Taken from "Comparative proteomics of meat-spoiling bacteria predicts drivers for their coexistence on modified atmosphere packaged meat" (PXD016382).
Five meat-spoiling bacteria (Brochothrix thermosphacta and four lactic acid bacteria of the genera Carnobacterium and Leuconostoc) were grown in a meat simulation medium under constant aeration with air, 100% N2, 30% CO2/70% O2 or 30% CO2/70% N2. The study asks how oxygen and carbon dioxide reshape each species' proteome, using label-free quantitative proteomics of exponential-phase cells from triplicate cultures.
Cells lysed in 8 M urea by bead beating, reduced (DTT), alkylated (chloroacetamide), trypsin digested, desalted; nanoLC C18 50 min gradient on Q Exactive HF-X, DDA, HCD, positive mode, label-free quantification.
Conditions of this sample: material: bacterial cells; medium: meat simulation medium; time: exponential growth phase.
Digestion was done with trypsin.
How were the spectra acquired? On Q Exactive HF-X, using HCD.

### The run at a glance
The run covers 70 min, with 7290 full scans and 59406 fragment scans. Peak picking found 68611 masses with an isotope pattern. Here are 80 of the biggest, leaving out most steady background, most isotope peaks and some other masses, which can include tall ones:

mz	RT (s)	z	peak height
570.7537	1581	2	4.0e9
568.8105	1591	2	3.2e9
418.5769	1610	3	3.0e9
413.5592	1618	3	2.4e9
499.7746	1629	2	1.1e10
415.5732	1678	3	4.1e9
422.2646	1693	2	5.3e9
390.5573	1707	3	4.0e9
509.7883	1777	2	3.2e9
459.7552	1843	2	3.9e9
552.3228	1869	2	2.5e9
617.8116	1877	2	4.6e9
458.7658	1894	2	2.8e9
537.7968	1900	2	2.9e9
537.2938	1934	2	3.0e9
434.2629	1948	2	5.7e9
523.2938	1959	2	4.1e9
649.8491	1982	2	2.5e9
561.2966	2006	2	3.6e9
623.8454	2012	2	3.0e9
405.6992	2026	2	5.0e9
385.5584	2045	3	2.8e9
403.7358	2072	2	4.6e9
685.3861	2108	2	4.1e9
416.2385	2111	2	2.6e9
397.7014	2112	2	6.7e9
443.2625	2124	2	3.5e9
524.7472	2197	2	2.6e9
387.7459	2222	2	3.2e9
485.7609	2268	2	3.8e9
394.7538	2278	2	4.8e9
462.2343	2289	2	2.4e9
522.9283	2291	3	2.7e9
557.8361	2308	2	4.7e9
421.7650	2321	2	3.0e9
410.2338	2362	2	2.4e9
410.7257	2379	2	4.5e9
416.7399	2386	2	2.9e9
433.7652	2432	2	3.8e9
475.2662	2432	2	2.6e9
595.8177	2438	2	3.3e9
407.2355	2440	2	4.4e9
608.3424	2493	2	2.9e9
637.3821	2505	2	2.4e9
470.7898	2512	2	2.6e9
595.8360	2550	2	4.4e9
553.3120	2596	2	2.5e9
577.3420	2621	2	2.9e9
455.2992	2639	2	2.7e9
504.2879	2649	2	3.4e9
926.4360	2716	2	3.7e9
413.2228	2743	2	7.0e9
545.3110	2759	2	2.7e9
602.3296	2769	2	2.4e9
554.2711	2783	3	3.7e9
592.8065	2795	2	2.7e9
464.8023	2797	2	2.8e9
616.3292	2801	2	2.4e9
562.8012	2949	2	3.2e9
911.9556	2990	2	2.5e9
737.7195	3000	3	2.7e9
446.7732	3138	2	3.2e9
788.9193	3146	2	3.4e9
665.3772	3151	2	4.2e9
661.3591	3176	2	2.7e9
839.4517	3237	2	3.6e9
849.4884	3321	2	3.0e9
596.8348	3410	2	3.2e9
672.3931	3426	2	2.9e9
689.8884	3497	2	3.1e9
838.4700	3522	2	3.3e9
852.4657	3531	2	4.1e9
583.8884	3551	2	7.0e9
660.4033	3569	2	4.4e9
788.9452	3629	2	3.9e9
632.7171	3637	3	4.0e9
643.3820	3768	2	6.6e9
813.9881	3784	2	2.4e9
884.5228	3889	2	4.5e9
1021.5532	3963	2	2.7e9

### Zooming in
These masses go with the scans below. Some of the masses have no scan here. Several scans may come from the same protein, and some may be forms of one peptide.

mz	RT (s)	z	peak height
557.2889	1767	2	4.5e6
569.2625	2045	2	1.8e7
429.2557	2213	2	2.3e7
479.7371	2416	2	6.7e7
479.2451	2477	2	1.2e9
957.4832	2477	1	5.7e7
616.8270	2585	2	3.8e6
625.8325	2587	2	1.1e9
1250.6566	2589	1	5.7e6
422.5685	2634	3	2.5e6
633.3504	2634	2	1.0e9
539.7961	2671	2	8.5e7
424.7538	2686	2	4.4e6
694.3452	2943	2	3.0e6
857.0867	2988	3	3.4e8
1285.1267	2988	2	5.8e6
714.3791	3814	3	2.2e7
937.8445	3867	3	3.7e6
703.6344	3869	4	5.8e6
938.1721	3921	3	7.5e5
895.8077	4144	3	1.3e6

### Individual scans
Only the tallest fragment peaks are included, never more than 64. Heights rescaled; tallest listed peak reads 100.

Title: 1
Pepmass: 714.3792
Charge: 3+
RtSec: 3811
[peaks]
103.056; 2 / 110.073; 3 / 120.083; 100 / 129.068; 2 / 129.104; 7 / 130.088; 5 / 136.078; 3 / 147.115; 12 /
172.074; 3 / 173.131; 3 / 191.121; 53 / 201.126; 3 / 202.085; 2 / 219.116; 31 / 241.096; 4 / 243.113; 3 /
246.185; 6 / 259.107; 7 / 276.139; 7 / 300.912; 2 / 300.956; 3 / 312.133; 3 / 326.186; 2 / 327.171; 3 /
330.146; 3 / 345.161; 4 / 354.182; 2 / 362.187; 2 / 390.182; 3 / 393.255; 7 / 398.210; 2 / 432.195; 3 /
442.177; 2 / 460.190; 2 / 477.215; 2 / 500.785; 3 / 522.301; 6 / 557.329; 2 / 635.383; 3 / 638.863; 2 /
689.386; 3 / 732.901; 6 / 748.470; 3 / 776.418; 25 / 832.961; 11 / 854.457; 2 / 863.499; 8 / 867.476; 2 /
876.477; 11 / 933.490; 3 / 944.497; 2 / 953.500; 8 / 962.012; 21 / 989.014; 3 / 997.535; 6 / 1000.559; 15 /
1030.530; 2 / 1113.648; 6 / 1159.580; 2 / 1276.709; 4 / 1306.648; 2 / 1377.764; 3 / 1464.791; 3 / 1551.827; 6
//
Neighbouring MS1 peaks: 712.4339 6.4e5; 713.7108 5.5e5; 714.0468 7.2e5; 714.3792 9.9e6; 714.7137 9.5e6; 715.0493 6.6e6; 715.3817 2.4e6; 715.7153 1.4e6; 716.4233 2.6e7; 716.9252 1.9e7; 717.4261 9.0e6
Assigned peaks: 147.12 [y1 +K]; 246.19 [y2 +V]; 393.26 [y3 +F]; 522.30 [y4 +E]; 635.38 [y5 +I]; 748.47 [y6 +L]; 863.50 [y7 +D]; 1000.56 [y8 +H]; 500.79 [y8 2+]; 1113.65 [y9 +L]; 557.33 [y9 2+]; 1276.71 [y10 +Y]; 638.86 [y10 2+]; 1377.76 [y11 +T]; 689.39 [y11 2+]; 1464.79 [y12 +S]; 732.90 [y12 2+]; 1551.83 [y13 +S]; 776.42 [y13 2+]; 832.96 [y14 2+ +I]; 876.48 [y15 2+ +S]; 933.49 [y16 2+ +N]; 962.01 [y17 2+ +G]; 997.54 [y18 2+ +A]; 219.12 [b2 +FA]; 276.14 [b3 +G]; 390.18 [b4 +N]; 477.22 [b5 +S]; 129.10 [y1-H2O]; 130.09 [y1-NH3]; 867.48 [y15-H2O 2+]; 953.50 [y17-NH3 2+]; 989.01 [y18-NH3 2+]; 460.19 [b5-NH3]; 191.12 [a2]; 362.19 [a4]; 129.07 [int AG]; 172.07 [int GN]; 173.13 [int SI-CO]; 201.13 [int SI]; 202.09 [int NS]; 241.10 [int GNS-H2O]; 243.11 [int AGN]; 259.11 [int GNS]; 330.15 [int AGNS]; 110.07 [imm H]; 120.08 [imm F]; 136.08 [imm Y]
Leading candidate: FAGNSISSTYLHDLIEFVK
Estimated confidence: 99%

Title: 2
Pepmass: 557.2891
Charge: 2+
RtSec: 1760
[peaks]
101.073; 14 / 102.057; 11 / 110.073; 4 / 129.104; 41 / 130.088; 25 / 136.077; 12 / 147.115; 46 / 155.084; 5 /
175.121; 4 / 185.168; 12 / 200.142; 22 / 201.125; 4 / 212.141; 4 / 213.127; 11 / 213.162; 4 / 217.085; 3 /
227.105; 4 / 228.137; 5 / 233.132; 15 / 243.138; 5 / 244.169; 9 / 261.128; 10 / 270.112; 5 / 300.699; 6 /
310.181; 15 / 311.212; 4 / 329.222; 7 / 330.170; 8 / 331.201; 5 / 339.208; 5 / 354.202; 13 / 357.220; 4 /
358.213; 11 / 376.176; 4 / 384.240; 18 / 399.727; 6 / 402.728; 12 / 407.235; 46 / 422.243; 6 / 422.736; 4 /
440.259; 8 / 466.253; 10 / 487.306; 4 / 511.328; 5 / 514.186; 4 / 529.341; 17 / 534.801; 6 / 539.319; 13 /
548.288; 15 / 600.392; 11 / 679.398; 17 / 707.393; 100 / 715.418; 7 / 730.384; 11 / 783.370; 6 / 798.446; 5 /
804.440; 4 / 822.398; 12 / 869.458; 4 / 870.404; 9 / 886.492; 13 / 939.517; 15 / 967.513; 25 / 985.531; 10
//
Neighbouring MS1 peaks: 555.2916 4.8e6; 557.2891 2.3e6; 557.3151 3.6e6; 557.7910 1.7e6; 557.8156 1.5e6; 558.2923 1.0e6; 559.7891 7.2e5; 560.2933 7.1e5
Assigned peaks: 147.12 [y1 +K]; 244.17 [y2 +P]; 331.20 [y3 +S]; 487.31 [y4 +R]; 600.39 [y5 +L]; 300.70 [y5 2+]; 715.42 [y6 +D]; 358.21 [y6 2+]; 422.74 [y7 2+ +E]; 466.25 [y8 2+ +S]; 270.11 [b3 +[Gln->pyro-Glu]-QAS]; 514.19 [b5 +ED]; 783.37 [b7 +LR]; 870.40 [b8 +S]; 129.10 [y1-H2O]; 130.09 [y1-NH3]; 155.08 [a2]; 548.29 [p-H2O 2+]; 101.07 [imm Q]; 102.06 [imm E]
Leading candidate: [Gln->pyro-Glu]-QASEDLRSPK
Estimated confidence: 99%

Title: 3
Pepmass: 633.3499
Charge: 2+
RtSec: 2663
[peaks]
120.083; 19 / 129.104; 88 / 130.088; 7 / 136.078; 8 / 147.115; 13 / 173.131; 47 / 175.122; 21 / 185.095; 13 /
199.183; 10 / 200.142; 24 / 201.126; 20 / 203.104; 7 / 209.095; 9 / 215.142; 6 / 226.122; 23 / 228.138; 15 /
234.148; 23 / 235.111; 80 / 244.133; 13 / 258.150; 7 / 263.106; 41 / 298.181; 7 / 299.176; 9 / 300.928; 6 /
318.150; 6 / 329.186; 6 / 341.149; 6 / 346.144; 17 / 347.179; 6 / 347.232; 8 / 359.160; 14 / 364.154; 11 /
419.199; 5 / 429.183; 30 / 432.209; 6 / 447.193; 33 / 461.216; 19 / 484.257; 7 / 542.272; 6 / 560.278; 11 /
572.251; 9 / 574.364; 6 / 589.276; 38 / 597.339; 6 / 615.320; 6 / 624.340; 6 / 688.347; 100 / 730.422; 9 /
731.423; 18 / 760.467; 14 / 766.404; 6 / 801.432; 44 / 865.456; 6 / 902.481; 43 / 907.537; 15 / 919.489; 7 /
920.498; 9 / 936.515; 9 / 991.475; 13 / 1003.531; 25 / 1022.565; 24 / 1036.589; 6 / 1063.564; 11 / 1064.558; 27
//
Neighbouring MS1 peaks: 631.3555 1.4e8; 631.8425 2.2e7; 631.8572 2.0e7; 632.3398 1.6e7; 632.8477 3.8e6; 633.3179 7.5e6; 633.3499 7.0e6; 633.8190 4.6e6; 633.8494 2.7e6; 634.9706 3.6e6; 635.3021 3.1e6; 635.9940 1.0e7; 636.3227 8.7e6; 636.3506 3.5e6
Assigned peaks: 147.12 [y1 +K]; 234.15 [y2 +S]; 347.23 [y3 +I]; 574.36 [y5 +NI]; 760.47 [y7 +SV]; 907.54 [y8 +F]; 1022.57 [y9 +D]; 244.13 [b2 +DK]; 359.16 [b3 +D]; 129.10 [y1-H2O]; 130.09 [y1-NH3]; 226.12 [b2-H2O]; 341.15 [b3-H2O]; 624.34 [p-H2O 2+]; 120.08 [imm F]
Leading candidate: DKDFSVNIISK
Estimated confidence: 99%
Apparently also in the isolation window: DFTTIVQNGDR (2+), giving 175.12 [y1]; 263.11 [b2]; 364.15 [b3]; 461.22 [y4]; 589.28 [y5]; 688.35 [y6]; 801.43 [y7]; 902.48 [y8]; 1003.53 [y9]

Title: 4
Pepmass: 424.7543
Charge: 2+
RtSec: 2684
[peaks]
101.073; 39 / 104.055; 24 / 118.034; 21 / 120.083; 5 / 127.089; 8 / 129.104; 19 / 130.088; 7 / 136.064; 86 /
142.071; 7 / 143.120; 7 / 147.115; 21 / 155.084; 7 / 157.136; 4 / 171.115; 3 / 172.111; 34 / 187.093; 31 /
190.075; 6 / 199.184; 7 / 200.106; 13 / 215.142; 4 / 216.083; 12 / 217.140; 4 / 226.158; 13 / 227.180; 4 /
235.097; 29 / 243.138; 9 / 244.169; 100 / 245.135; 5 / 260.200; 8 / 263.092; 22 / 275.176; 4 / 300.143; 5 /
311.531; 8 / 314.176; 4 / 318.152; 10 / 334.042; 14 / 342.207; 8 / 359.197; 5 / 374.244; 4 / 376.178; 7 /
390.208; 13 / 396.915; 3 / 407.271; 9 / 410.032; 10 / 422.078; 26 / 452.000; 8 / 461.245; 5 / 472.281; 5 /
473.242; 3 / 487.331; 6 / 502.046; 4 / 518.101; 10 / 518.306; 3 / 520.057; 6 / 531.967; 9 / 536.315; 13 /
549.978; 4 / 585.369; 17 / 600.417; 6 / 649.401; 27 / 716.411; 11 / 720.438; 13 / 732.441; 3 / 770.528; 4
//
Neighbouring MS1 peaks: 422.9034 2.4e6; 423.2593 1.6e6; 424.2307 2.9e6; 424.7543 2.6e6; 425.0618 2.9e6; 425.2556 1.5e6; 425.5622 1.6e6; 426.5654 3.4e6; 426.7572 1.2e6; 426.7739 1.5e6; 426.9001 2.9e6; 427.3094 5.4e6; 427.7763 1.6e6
Assigned peaks: 147.12 [y1 +K]; 260.20 [y2 +I]; 407.27 [y3 +F]; 536.32 [y4 +E]; 649.40 [y5 +I]; 720.44 [y6 +A]; 200.11 [b2 +[Carbamidomethyl]-AA]; 129.10 [y1-H2O]; 130.09 [y1-NH3]; 518.31 [y4-H2O]; 101.07 [a1]; 172.11 [a2]; 314.18 [int AIE]; 390.21 [int IEF]; 461.25 [int AIEF]; 120.08 [imm F]
Leading candidate: [Carbamidomethyl]-AAIEFIK
Estimated confidence: 85%

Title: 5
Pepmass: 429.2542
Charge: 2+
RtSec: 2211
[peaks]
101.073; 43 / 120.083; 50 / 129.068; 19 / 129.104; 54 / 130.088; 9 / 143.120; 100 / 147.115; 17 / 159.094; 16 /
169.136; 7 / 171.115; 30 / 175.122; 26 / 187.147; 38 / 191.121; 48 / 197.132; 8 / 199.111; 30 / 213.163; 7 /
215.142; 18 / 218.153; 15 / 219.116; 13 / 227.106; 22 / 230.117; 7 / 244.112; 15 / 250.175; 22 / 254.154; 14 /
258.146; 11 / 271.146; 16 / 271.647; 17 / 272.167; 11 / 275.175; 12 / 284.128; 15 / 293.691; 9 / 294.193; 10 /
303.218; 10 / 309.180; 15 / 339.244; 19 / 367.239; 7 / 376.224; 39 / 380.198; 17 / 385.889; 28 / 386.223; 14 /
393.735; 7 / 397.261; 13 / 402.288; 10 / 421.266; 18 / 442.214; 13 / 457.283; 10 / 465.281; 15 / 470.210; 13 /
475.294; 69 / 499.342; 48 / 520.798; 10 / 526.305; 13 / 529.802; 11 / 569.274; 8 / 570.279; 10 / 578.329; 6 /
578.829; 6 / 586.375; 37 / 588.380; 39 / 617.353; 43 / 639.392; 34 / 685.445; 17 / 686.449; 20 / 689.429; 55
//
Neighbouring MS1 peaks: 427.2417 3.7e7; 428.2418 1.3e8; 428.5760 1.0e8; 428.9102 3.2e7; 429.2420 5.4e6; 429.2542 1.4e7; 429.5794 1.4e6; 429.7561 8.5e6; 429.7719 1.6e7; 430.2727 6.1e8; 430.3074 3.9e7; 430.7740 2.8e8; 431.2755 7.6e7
Assigned peaks: 147.12 [y1 +K]; 397.26 [y3 +HL]; 526.31 [y4 +E]; 639.39 [y5 +L]; 393.74 [y6 2+ +F]; 219.12 [b2 +AF]; 129.10 [y1-H2O]; 130.09 [y1-NH3]; 191.12 [a2]; 120.08 [imm F]
Leading candidate: AFLEHLK
Estimated confidence: 90%
Apparently also in the isolation window: GAPEGWVSPVKR (3+), giving 129.07 [b2]; 175.12 [y1]; 303.22 [y2]; 402.29 [y3]; 499.34 [y4]; 586.38 [y5]; 685.45 [y6]

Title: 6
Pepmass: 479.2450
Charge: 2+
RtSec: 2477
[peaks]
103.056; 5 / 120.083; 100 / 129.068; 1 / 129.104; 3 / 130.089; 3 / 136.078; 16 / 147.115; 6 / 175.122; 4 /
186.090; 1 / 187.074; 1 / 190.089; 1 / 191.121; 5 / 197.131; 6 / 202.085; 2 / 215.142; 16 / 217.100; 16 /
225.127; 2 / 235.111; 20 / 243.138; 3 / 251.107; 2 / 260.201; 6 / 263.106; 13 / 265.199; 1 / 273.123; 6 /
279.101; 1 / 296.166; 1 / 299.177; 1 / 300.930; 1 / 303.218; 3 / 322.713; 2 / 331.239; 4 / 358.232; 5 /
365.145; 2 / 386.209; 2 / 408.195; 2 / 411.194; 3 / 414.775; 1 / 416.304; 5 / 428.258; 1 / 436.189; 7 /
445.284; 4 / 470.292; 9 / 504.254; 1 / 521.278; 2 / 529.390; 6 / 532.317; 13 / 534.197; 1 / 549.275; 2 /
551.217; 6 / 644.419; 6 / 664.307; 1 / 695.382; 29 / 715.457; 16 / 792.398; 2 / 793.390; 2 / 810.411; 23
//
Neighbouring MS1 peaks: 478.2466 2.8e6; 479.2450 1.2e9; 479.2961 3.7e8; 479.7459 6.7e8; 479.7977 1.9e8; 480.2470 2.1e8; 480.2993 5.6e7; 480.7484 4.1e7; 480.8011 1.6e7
Assigned peaks: 147.12 [y1 +K]; 260.20 [y2 +L]; 331.24 [y3 +A]; 445.28 [y4 +N]; 532.32 [y5 +S]; 695.38 [y6 +Y]; 810.41 [y7 +D]; 263.11 [b2 +FD]; 129.10 [y1-H2O]; 130.09 [y1-NH3]; 428.26 [y4-NH3]; 792.40 [y7-H2O]; 793.39 [y7-NH3]; 235.11 [a2]; 186.09 [int NA]; 202.09 [int SN]; 251.11 [int YS]; 273.12 [int SNA]; 279.10 [int DY]; 299.18 [int NAL]; 386.21 [int SNAL]; 436.19 [int YSNA]; 120.08 [imm F]; 136.08 [imm Y]
Leading candidate: FDYSNALK
Estimated confidence: 99%
Apparently also in the isolation window: EIADILKR (2+), giving 175.12 [y1]; 243.14 [b2]; 303.22 [y2]; 416.30 [y3]; 529.39 [y4]; 644.42 [y5]; 715.46 [y6]

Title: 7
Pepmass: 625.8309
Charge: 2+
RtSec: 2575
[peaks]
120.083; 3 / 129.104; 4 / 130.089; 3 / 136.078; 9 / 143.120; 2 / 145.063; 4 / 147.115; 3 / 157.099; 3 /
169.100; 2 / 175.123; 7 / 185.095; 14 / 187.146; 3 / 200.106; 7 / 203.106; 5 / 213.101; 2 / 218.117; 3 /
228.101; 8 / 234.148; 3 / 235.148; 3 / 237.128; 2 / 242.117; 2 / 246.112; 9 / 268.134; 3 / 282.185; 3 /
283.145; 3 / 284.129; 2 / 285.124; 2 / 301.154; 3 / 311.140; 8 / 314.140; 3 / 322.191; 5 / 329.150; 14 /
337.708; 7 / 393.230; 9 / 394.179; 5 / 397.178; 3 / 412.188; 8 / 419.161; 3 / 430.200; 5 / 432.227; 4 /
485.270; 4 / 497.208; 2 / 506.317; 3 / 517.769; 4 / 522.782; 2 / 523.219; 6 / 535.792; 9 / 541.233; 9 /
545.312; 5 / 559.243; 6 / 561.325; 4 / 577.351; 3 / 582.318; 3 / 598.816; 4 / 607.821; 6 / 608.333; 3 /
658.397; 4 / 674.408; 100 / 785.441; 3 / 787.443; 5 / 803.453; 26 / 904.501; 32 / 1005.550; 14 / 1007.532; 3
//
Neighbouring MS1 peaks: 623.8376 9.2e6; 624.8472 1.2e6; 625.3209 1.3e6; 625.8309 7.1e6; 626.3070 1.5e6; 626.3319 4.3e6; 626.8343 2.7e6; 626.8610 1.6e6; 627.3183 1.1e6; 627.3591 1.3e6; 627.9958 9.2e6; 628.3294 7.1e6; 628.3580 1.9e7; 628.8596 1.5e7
Assigned peaks: 175.12 [y1 +R]; 322.19 [y2 +F]; 393.23 [y3 +A]; 506.32 [y4 +L]; 577.35 [y5 +A]; 674.41 [y6 +P]; 337.71 [y6 2+]; 803.45 [y7 +E]; 904.50 [y8 +T]; 1005.55 [y9 +T]; 582.32 [y11 2+ +GT]; 145.06 [b2 +SG]; 246.11 [b3 +T]; 785.44 [y7-H2O]; 228.10 [b3-H2O]; 329.15 [b4-H2O]; 430.20 [b5-H2O]; 559.24 [b6-H2O]; 218.12 [a3]; 169.10 [int PA]; 185.10 [int TT-H2O]; 203.11 [int TT]; 282.19 [int PAL]; 120.08 [imm F]
Leading candidate: SGTTTEPALAFR
Estimated confidence: 85%
Also possible: SGTTTEPAIAFR, probability 15%

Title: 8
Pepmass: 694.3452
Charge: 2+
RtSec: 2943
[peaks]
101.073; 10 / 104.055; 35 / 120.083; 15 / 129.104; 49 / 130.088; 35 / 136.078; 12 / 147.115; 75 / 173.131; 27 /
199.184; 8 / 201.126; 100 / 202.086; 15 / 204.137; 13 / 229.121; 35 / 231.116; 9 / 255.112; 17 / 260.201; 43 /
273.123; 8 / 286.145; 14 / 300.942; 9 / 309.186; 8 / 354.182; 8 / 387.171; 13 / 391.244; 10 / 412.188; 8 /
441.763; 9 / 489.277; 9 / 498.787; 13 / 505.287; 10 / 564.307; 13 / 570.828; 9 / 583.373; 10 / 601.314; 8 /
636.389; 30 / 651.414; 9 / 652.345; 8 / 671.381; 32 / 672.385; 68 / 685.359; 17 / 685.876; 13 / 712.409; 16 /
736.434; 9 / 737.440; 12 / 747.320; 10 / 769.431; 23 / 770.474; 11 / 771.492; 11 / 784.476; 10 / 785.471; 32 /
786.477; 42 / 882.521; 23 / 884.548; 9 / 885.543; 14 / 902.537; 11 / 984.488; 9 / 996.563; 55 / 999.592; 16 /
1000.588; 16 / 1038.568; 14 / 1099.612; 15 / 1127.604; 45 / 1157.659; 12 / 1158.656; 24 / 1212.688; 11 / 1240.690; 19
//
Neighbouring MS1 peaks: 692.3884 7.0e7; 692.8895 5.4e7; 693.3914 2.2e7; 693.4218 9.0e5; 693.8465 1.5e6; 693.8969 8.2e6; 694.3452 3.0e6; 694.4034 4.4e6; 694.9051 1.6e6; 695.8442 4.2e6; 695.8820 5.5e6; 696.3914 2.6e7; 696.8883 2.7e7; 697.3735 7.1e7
Assigned peaks: nothing assigned
Leading candidate: unidentified

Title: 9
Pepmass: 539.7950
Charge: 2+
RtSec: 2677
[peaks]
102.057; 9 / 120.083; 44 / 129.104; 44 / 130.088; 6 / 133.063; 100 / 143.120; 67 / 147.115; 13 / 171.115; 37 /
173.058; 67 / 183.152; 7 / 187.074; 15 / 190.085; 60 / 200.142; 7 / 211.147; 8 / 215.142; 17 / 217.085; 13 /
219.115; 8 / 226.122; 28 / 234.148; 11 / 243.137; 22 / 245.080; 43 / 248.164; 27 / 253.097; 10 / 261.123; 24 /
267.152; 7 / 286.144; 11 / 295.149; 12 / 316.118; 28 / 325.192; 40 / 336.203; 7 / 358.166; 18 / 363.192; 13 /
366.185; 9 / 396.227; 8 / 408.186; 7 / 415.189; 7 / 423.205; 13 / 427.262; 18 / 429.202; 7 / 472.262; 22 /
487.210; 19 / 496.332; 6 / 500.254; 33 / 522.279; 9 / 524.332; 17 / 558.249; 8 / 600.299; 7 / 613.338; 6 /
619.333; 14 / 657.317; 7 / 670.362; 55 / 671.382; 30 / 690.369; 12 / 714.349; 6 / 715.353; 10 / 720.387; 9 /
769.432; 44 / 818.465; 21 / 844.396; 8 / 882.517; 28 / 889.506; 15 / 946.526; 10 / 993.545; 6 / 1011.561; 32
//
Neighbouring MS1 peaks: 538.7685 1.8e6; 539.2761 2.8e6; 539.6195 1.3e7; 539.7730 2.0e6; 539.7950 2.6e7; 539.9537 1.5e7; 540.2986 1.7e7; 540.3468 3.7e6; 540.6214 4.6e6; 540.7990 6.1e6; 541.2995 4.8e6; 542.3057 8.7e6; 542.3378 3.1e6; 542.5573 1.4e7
Assigned peaks: 133.06 [y1 +N]; 190.09 [y2 +G]; 261.12 [y3 +A]; 200.14 [b2 +KA]; 524.33 [b5 +PQV]; 336.20 [b6 2+ +F]; 818.47 [b7 +F]; 889.51 [b8 +A]; 946.53 [b9 +G]; 173.06 [y2-NH3]; 496.33 [a5]; 325.19 [int PQV]; 366.19 [int FFA]; 396.23 [int APQV]; 423.21 [int FFAG]; 472.26 [int PQVF]; 522.28 [int QVFF]; 619.33 [int PQVFF]; 690.37 [int PQVFFA]; 120.08 [imm F]
Leading candidate: KAPQVFFAGN
Estimated confidence: 99%

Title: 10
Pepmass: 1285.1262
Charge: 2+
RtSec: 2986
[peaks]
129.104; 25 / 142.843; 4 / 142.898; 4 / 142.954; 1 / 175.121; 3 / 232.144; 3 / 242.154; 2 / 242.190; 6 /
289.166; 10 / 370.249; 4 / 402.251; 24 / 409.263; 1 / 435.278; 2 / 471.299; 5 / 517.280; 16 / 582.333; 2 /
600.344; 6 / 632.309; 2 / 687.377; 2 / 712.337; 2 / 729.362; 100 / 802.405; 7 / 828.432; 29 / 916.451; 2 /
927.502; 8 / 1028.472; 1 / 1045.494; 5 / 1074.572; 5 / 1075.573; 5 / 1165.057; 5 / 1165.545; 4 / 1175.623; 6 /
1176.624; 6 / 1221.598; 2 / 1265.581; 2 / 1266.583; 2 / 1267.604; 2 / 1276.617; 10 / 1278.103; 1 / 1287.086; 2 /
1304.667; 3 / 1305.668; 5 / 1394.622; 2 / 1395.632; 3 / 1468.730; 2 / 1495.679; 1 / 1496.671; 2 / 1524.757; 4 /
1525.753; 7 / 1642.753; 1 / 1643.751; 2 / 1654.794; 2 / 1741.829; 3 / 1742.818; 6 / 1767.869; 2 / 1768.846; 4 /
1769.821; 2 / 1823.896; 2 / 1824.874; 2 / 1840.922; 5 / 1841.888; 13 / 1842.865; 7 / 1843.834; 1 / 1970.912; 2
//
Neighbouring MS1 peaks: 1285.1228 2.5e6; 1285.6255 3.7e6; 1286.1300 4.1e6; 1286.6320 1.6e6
Assigned peaks: 175.12 [y1 +R]; 232.14 [y2 +G]; 289.17 [y3 +G]; 402.25 [y4 +I]; 517.28 [y5 +D]; 632.31 [y6 +D]; 729.36 [y7 +P]; 828.43 [y8 +V]; 927.50 [y9 +V]; 1074.57 [y10 +F]; 1175.62 [y11 +T]; 1304.67 [y12 +E]; 1524.76 [y14 +GY]; 242.15 [b3 +GAL]; 370.25 [b4 +K]; 471.30 [b5 +T]; 600.34 [b6 +E]; 687.38 [b7 +S]; 802.41 [b8 +D]; 916.45 [b9 +N]; 1045.49 [b10 +E]; 1265.58 [b12 +GY]; 1394.62 [b13 +E]; 1495.68 [b14 +T]; 1642.75 [b15 +F]; 1741.83 [b16 +V]; 712.34 [y7-NH3]; 582.33 [b6-H2O]; 1028.47 [b10-NH3]; 1276.62 [p-NH3 2+]; 242.19 [int LK]; 1075.57 [y10 isotope]; 1176.62 [y11 isotope]; 1266.58 [b12 isotope]; 1305.67 [y12 isotope]; 1395.63 [b13 isotope]; 1496.67 [b14 isotope]; 1643.75 [b15 isotope]
Leading candidate: GALKTESDNEGYETFVVPDDIGGR
Estimated confidence: 99%

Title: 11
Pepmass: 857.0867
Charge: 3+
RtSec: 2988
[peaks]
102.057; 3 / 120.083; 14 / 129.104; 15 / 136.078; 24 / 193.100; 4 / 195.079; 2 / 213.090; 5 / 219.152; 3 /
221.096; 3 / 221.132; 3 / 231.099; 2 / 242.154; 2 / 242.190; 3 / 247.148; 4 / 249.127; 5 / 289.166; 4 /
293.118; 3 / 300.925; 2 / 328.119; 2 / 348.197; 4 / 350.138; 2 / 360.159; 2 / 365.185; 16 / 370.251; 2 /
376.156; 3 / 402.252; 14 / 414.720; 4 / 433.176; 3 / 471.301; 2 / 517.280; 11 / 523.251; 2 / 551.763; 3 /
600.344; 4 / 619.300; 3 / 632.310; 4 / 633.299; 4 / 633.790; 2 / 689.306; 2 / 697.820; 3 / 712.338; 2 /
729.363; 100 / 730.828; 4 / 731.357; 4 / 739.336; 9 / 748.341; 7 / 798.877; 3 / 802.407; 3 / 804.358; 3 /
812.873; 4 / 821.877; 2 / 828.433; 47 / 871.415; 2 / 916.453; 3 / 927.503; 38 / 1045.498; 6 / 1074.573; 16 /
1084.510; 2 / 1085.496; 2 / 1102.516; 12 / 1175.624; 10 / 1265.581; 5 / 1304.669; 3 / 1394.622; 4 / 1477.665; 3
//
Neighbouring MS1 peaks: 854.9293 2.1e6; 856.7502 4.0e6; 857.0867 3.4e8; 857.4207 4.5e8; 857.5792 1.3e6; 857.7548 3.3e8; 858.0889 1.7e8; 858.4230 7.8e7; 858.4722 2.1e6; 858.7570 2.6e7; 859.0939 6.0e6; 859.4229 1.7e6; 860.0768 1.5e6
The same neutral mass as scan 10, in a different charge state and at about the same time. Shared peaks include that scan's y5, y6, y7, y8, y9, y10, y11 and y12.
Assigned peaks: 289.17 [y3 +GGR]; 402.25 [y4 +I]; 517.28 [y5 +D]; 632.31 [y6 +D]; 729.36 [y7 +P]; 365.19 [y7 2+]; 828.43 [y8 +V]; 414.72 [y8 2+]; 927.50 [y9 +V]; 1074.57 [y10 +F]; 1175.62 [y11 +T]; 1304.67 [y12 +E]; 242.15 [b3 +GAL]; 370.25 [b4 +K]; 471.30 [b5 +T]; 600.34 [b6 +E]; 802.41 [b8 +SD]; 916.45 [b9 +N]; 1045.50 [b10 +E]; 523.25 [b10 2+]; 1102.52 [b11 +G]; 551.76 [b11 2+]; 1265.58 [b12 +Y]; 633.30 [b12 2+]; 1394.62 [b13 +E]; 697.82 [b13 2+]; 748.34 [b14 2+ +T]; 821.88 [b15 2+ +F]; 871.42 [b16 2+ +V]; 712.34 [y7-NH3]; 1084.51 [b11-H2O]; 1085.50 [b11-NH3]; 689.31 [b13-NH3 2+]; 1477.67 [b14-H2O]; 739.34 [b14-H2O 2+]; 812.87 [b15-H2O 2+]; 193.10 [int GY-CO]; 213.09 [int PD]; 219.15 [int FV-CO]; 221.10 [int GY]; 221.13 [int TF-CO]; 231.10 [int TE]; 242.19 [int LK]; 247.15 [int FV]; 249.13 [int TF]; 293.12 [int YE]; 328.12 [int PDD]; 348.20 [int TFV]; 350.14 [int EGY]; 102.06 [imm E]; 120.08 [imm F]; 136.08 [imm Y]
Leading candidate: GALKTESDNEGYETFVVPDDIGGR
Estimated confidence: 99%

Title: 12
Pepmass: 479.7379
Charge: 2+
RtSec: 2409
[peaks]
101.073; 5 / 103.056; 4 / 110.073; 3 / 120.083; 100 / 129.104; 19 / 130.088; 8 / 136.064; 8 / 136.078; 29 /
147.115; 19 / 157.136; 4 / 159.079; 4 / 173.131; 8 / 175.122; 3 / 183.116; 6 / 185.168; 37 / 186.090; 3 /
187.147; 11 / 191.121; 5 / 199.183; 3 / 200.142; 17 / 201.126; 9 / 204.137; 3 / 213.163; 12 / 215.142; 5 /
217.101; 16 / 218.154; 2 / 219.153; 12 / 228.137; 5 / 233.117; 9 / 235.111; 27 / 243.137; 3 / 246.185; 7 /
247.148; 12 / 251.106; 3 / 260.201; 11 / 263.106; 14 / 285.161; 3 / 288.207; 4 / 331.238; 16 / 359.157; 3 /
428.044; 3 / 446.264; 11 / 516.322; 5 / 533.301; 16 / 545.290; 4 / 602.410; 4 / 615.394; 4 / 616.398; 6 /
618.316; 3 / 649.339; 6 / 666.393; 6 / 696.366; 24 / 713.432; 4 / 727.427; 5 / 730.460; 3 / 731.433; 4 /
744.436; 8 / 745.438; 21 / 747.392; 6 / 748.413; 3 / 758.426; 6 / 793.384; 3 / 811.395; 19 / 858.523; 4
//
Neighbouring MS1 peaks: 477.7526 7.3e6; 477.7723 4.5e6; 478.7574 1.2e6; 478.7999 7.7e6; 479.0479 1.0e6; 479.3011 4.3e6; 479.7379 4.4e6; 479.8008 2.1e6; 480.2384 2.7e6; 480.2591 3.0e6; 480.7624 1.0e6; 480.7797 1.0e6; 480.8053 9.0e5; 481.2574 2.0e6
Compared with scan 6, this peptide measures about 0.99 Da heavier. Recurring here: scan 6's b2, y1, y2 and y3. Moved by the same mass: scan 6's y4 to 446.26, y5 to 533.30, y6 to 696.37, y7 to 811.40.
Assigned peaks: 147.12 [y1 +K]; 260.20 [y2 +L]; 331.24 [y3 +A]; 446.26 [y4 +N[Deamidated]]; 533.30 [y5 +S]; 696.37 [y6 +Y]; 811.40 [y7 +D]; 263.11 [b2 +FD]; 129.10 [y1-H2O]; 130.09 [y1-NH3]; 793.38 [y7-H2O]; 235.11 [a2]; 251.11 [int YS]; 120.08 [imm F]; 136.08 [imm Y]
Leading candidate: FDYSN[Deamidated]ALK
Estimated confidence: 99%

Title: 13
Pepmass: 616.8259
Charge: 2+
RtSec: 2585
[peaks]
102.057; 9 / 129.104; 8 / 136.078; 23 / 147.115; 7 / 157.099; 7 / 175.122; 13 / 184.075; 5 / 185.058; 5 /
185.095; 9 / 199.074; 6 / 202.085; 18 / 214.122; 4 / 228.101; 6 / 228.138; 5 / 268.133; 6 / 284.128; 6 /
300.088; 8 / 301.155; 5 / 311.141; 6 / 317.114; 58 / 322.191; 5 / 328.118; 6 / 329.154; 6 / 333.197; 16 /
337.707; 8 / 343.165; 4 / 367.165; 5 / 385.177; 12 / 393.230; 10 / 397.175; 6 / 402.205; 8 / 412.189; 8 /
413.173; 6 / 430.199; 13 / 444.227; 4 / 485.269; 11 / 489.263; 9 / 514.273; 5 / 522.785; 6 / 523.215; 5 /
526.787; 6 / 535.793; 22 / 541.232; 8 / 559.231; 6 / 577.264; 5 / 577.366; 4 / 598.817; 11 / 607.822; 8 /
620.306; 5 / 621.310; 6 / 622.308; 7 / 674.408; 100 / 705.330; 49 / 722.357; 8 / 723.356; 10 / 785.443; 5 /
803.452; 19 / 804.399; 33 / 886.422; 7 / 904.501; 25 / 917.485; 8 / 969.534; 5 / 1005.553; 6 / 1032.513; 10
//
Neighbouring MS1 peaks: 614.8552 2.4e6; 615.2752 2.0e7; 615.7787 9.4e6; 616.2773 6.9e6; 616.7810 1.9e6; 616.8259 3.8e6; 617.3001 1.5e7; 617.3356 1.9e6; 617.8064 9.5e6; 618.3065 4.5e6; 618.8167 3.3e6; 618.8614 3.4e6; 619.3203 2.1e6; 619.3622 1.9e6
Assigned peaks: 175.12 [y1 +R]; 322.19 [y2 +F]; 393.23 [y3 +A]; 674.41 [y6 +PAL]; 337.71 [y6 2+]; 803.45 [y7 +E]; 904.50 [y8 +T]; 1005.55 [y9 +T]; 228.10 [b3 +SGT[Dehydrated]]; 329.15 [b4 +T]; 430.20 [b5 +T]; 785.44 [y7-H2O]; 535.79 [y10-H2O 2+]; 311.14 [b4-H2O]; 412.19 [b5-H2O]; 541.23 [b6-H2O]; 301.16 [a4]; 402.21 [a5]; 607.82 [p-H2O 2+]; 343.17 [int GT[Dehydrated]TT]; 102.06 [imm E]
Leading candidate: SGT[Dehydrated]TTEPALAFR
Estimated confidence: 50%
Also possible: SGT[Dehydrated]TTEPAIAFR, probability 20%; S[Dehydrated]GTTTEPAIAFR, probability 15%

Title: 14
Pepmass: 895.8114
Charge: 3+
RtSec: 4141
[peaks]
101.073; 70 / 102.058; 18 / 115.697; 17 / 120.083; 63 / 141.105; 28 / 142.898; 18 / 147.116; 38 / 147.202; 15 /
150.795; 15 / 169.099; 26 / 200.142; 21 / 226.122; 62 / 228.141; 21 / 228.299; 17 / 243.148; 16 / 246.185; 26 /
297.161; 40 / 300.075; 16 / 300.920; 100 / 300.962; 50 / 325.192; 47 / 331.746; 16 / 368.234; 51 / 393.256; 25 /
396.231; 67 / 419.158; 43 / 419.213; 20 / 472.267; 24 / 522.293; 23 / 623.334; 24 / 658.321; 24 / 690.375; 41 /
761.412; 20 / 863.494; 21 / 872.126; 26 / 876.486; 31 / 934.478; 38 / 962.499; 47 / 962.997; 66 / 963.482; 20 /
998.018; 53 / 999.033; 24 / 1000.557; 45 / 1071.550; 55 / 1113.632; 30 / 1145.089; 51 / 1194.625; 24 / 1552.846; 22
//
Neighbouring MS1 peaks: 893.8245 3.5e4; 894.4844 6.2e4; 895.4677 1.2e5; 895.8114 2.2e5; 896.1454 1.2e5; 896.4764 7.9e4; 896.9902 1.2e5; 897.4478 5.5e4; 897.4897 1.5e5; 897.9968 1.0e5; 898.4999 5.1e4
Assigned peaks: 147.12 [y1 +K]; 246.19 [y2 +V]; 393.26 [y3 +F]; 522.29 [y4 +E]; 863.49 [y7 +DLI]; 1000.56 [y8 +H]; 1113.63 [y9 +L]; 876.49 [y15 2+]; 962.50 [y17 2+ +GN[Deamidated]]; 998.02 [y18 2+ +A]; 1071.55 [y19 2+ +F]; 1145.09 [y20 2+ +F]; 1194.63 [y21 2+ +V]; 169.10 [b2 +AP]; 297.16 [b3 +Q]; 396.23 [b4 +V]; 690.38 [b6 +FF]; 761.41 [b7 +A]; 141.11 [a2]; 368.23 [a4]; 226.12 [int PQ]; 325.19 [int PQV]; 101.07 [imm Q]; 102.06 [imm E]; 120.08 [imm F]; 963.00 [y17 2+ isotope]
Leading candidate: APQVFFAGN[Deamidated]SISSTYLHDLIEFVK isolated at M+1
Estimated confidence: 90%

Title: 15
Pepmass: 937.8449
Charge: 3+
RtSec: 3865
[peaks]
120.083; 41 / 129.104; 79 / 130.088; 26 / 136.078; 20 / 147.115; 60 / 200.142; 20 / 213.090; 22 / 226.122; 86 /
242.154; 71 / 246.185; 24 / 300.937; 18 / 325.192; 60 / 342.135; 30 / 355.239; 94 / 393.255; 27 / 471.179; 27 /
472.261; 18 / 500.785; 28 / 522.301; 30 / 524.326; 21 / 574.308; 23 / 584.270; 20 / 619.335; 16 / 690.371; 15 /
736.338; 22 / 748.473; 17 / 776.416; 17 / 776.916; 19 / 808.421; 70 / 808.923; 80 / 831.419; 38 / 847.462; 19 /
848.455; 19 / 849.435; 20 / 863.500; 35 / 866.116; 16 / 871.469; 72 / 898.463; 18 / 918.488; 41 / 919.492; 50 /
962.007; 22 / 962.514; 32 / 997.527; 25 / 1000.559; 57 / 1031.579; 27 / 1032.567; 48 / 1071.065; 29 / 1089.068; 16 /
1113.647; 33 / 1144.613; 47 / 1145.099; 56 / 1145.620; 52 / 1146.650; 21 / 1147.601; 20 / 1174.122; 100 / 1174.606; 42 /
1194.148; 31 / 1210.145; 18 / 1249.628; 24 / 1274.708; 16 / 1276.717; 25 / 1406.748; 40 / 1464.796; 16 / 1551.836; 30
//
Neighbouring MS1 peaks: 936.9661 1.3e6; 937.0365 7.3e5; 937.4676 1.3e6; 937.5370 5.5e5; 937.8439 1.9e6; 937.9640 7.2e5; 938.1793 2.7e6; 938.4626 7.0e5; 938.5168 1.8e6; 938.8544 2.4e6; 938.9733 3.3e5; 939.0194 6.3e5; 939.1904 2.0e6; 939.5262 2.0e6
Compared with scan 1, this peptide measures about 670.40 Da heavier. Shared peaks include that scan's y8 2+, y9, y10, y12, y13, y13 2+, y17 2+ and y18 2+. Moved by the same mass: scan 1's b5 to 1147.60 (b11 here).
Assigned peaks: 147.12 [y1 +K]; 246.19 [y2 +V]; 393.26 [y3 +F]; 522.30 [y4 +E]; 748.47 [y6 +LI]; 863.50 [y7 +D]; 1000.56 [y8 +H]; 500.79 [y8 2+]; 1113.65 [y9 +L]; 1276.72 [y10 +Y]; 1464.80 [y12 +ST]; 1551.84 [y13 +S]; 776.42 [y13 2+]; 962.01 [y17 2+]; 997.53 [y18 2+ +A]; 1071.07 [y19 2+ +F]; 871.47 [y23 3+]; 200.14 [b2 +KA]; 524.33 [b5 +PQV]; 1147.60 [b11]; 574.31 [b11 2+]; 1089.07 [b20 2+]; 1145.62 [b21 2+ +I]; 1210.15 [b22 2+ +E]; 129.10 [y1-H2O]; 130.09 [y1-NH3]; 325.19 [int PQV]; 472.26 [int PQVF]; 690.37 [int PQVFFA]; 120.08 [imm F]; 136.08 [imm Y]; 776.92 [y13 2+ isotope]; 962.51 [y17 2+ isotope]
Leading candidate: KAPQVFFAGNSISSTYLHDLIEFVK
Estimated confidence: 99%
Apparently also in the isolation window: EEPDEELLADLETELK (2+), giving 471.18 [b4]; 619.34 [y5]; 918.49 [y8]; 1031.58 [y9]

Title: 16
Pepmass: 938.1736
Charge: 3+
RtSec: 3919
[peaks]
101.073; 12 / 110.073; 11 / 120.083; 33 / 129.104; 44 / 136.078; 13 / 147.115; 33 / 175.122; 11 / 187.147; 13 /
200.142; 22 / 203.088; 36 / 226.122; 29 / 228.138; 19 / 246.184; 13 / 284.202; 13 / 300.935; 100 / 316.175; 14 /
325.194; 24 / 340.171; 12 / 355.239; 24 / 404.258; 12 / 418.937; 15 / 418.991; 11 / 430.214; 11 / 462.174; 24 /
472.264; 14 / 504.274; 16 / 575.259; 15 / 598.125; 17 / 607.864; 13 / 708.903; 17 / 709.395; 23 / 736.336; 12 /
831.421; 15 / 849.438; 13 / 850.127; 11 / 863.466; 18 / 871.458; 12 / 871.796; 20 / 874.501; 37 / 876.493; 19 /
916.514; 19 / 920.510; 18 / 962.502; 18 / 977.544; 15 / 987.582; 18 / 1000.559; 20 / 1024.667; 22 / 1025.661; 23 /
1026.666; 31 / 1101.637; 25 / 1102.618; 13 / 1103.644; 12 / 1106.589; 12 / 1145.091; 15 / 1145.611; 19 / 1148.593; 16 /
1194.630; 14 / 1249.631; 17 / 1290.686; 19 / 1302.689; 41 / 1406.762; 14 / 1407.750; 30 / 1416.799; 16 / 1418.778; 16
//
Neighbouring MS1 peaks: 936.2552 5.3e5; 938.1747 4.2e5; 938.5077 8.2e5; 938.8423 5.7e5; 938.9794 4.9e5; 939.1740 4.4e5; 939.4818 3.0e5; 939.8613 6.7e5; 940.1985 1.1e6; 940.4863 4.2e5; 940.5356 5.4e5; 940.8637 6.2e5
Compared with scan 15, the neutral mass is about 0.99 Da heavier. Shared peaks include scan 15's b2, y1, y2 and y8. Shifted by that mass, divided by the ion's charge: scan 15's b11 to 1148.59, y17 2+ to 962.50, y23 3+ to 871.80.
Assigned peaks: 147.12 [y1 +K]; 246.18 [y2 +V]; 1000.56 [y8]; 962.50 [y17 2+]; 1145.09 [y20 2+ +FFA]; 1194.63 [y21 2+ +V]; 871.80 [y23 3+ +PQ]; 200.14 [b2 +KA]; 1148.59 [b11]; 129.10 [y1-H2O]; 101.07 [imm Q]; 110.07 [imm H]; 120.08 [imm F]; 136.08 [imm Y]
Leading candidate: KAPQVFFAGN[Deamidated]SISSTYLHDLIEFVK
Estimated confidence: 75%

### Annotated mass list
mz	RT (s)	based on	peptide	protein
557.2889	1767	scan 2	[Gln->pyro-Glu]-QASEDLRSPK	pgi
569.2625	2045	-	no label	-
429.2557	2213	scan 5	AFLEHLK	Transcriptional regulator CtsR (A0A291C1A4)
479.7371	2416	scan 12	FDYSN[Deamidated]ALK	pgi
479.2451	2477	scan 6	FDYSNALK	pgi
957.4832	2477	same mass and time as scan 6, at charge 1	FDYSNALK	pgi
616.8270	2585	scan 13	SGT[Dehydrated]TTEPALAFR (site uncertain)	pgi
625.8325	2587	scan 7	SGTTTEPALAFR	pgi
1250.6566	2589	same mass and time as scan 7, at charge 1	SGTTTEPALAFR	pgi
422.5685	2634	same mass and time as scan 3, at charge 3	DKDFSVNIISK	pgi
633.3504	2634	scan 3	DKDFSVNIISK	pgi
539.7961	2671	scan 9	KAPQVFFAGN	pgi
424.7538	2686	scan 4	[Carbamidomethyl]-AAIEFIK	pgi
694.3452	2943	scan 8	no label	-
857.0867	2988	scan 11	GALKTESDNEGYETFVVPDDIGGR	pgi
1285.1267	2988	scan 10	GALKTESDNEGYETFVVPDDIGGR	pgi
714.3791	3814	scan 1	FAGNSISSTYLHDLIEFVK	pgi
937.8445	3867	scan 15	KAPQVFFAGNSISSTYLHDLIEFVK	pgi
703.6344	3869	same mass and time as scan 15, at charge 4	KAPQVFFAGNSISSTYLHDLIEFVK	pgi
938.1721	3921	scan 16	KAPQVFFAGN[Deamidated]SISSTYLHDLIEFVK (uncertain)	pgi, if the peptide is right
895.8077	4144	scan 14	APQVFFAGN[Deamidated]SISSTYLHDLIEFVK isolated at M+1	pgi

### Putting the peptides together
- Scans 1, 2, 3, 4, 6, 7, 9, 10, 11, 12, 13, 14 and 15: 10 peptides of Glucose-6-phosphate isomerase (pgi, A0A1D2LA04). These scans cover residues 6-13, 90-96, 109-156, 184-207 and 235-244 of its 450 residues. Scan 16 may belong here too.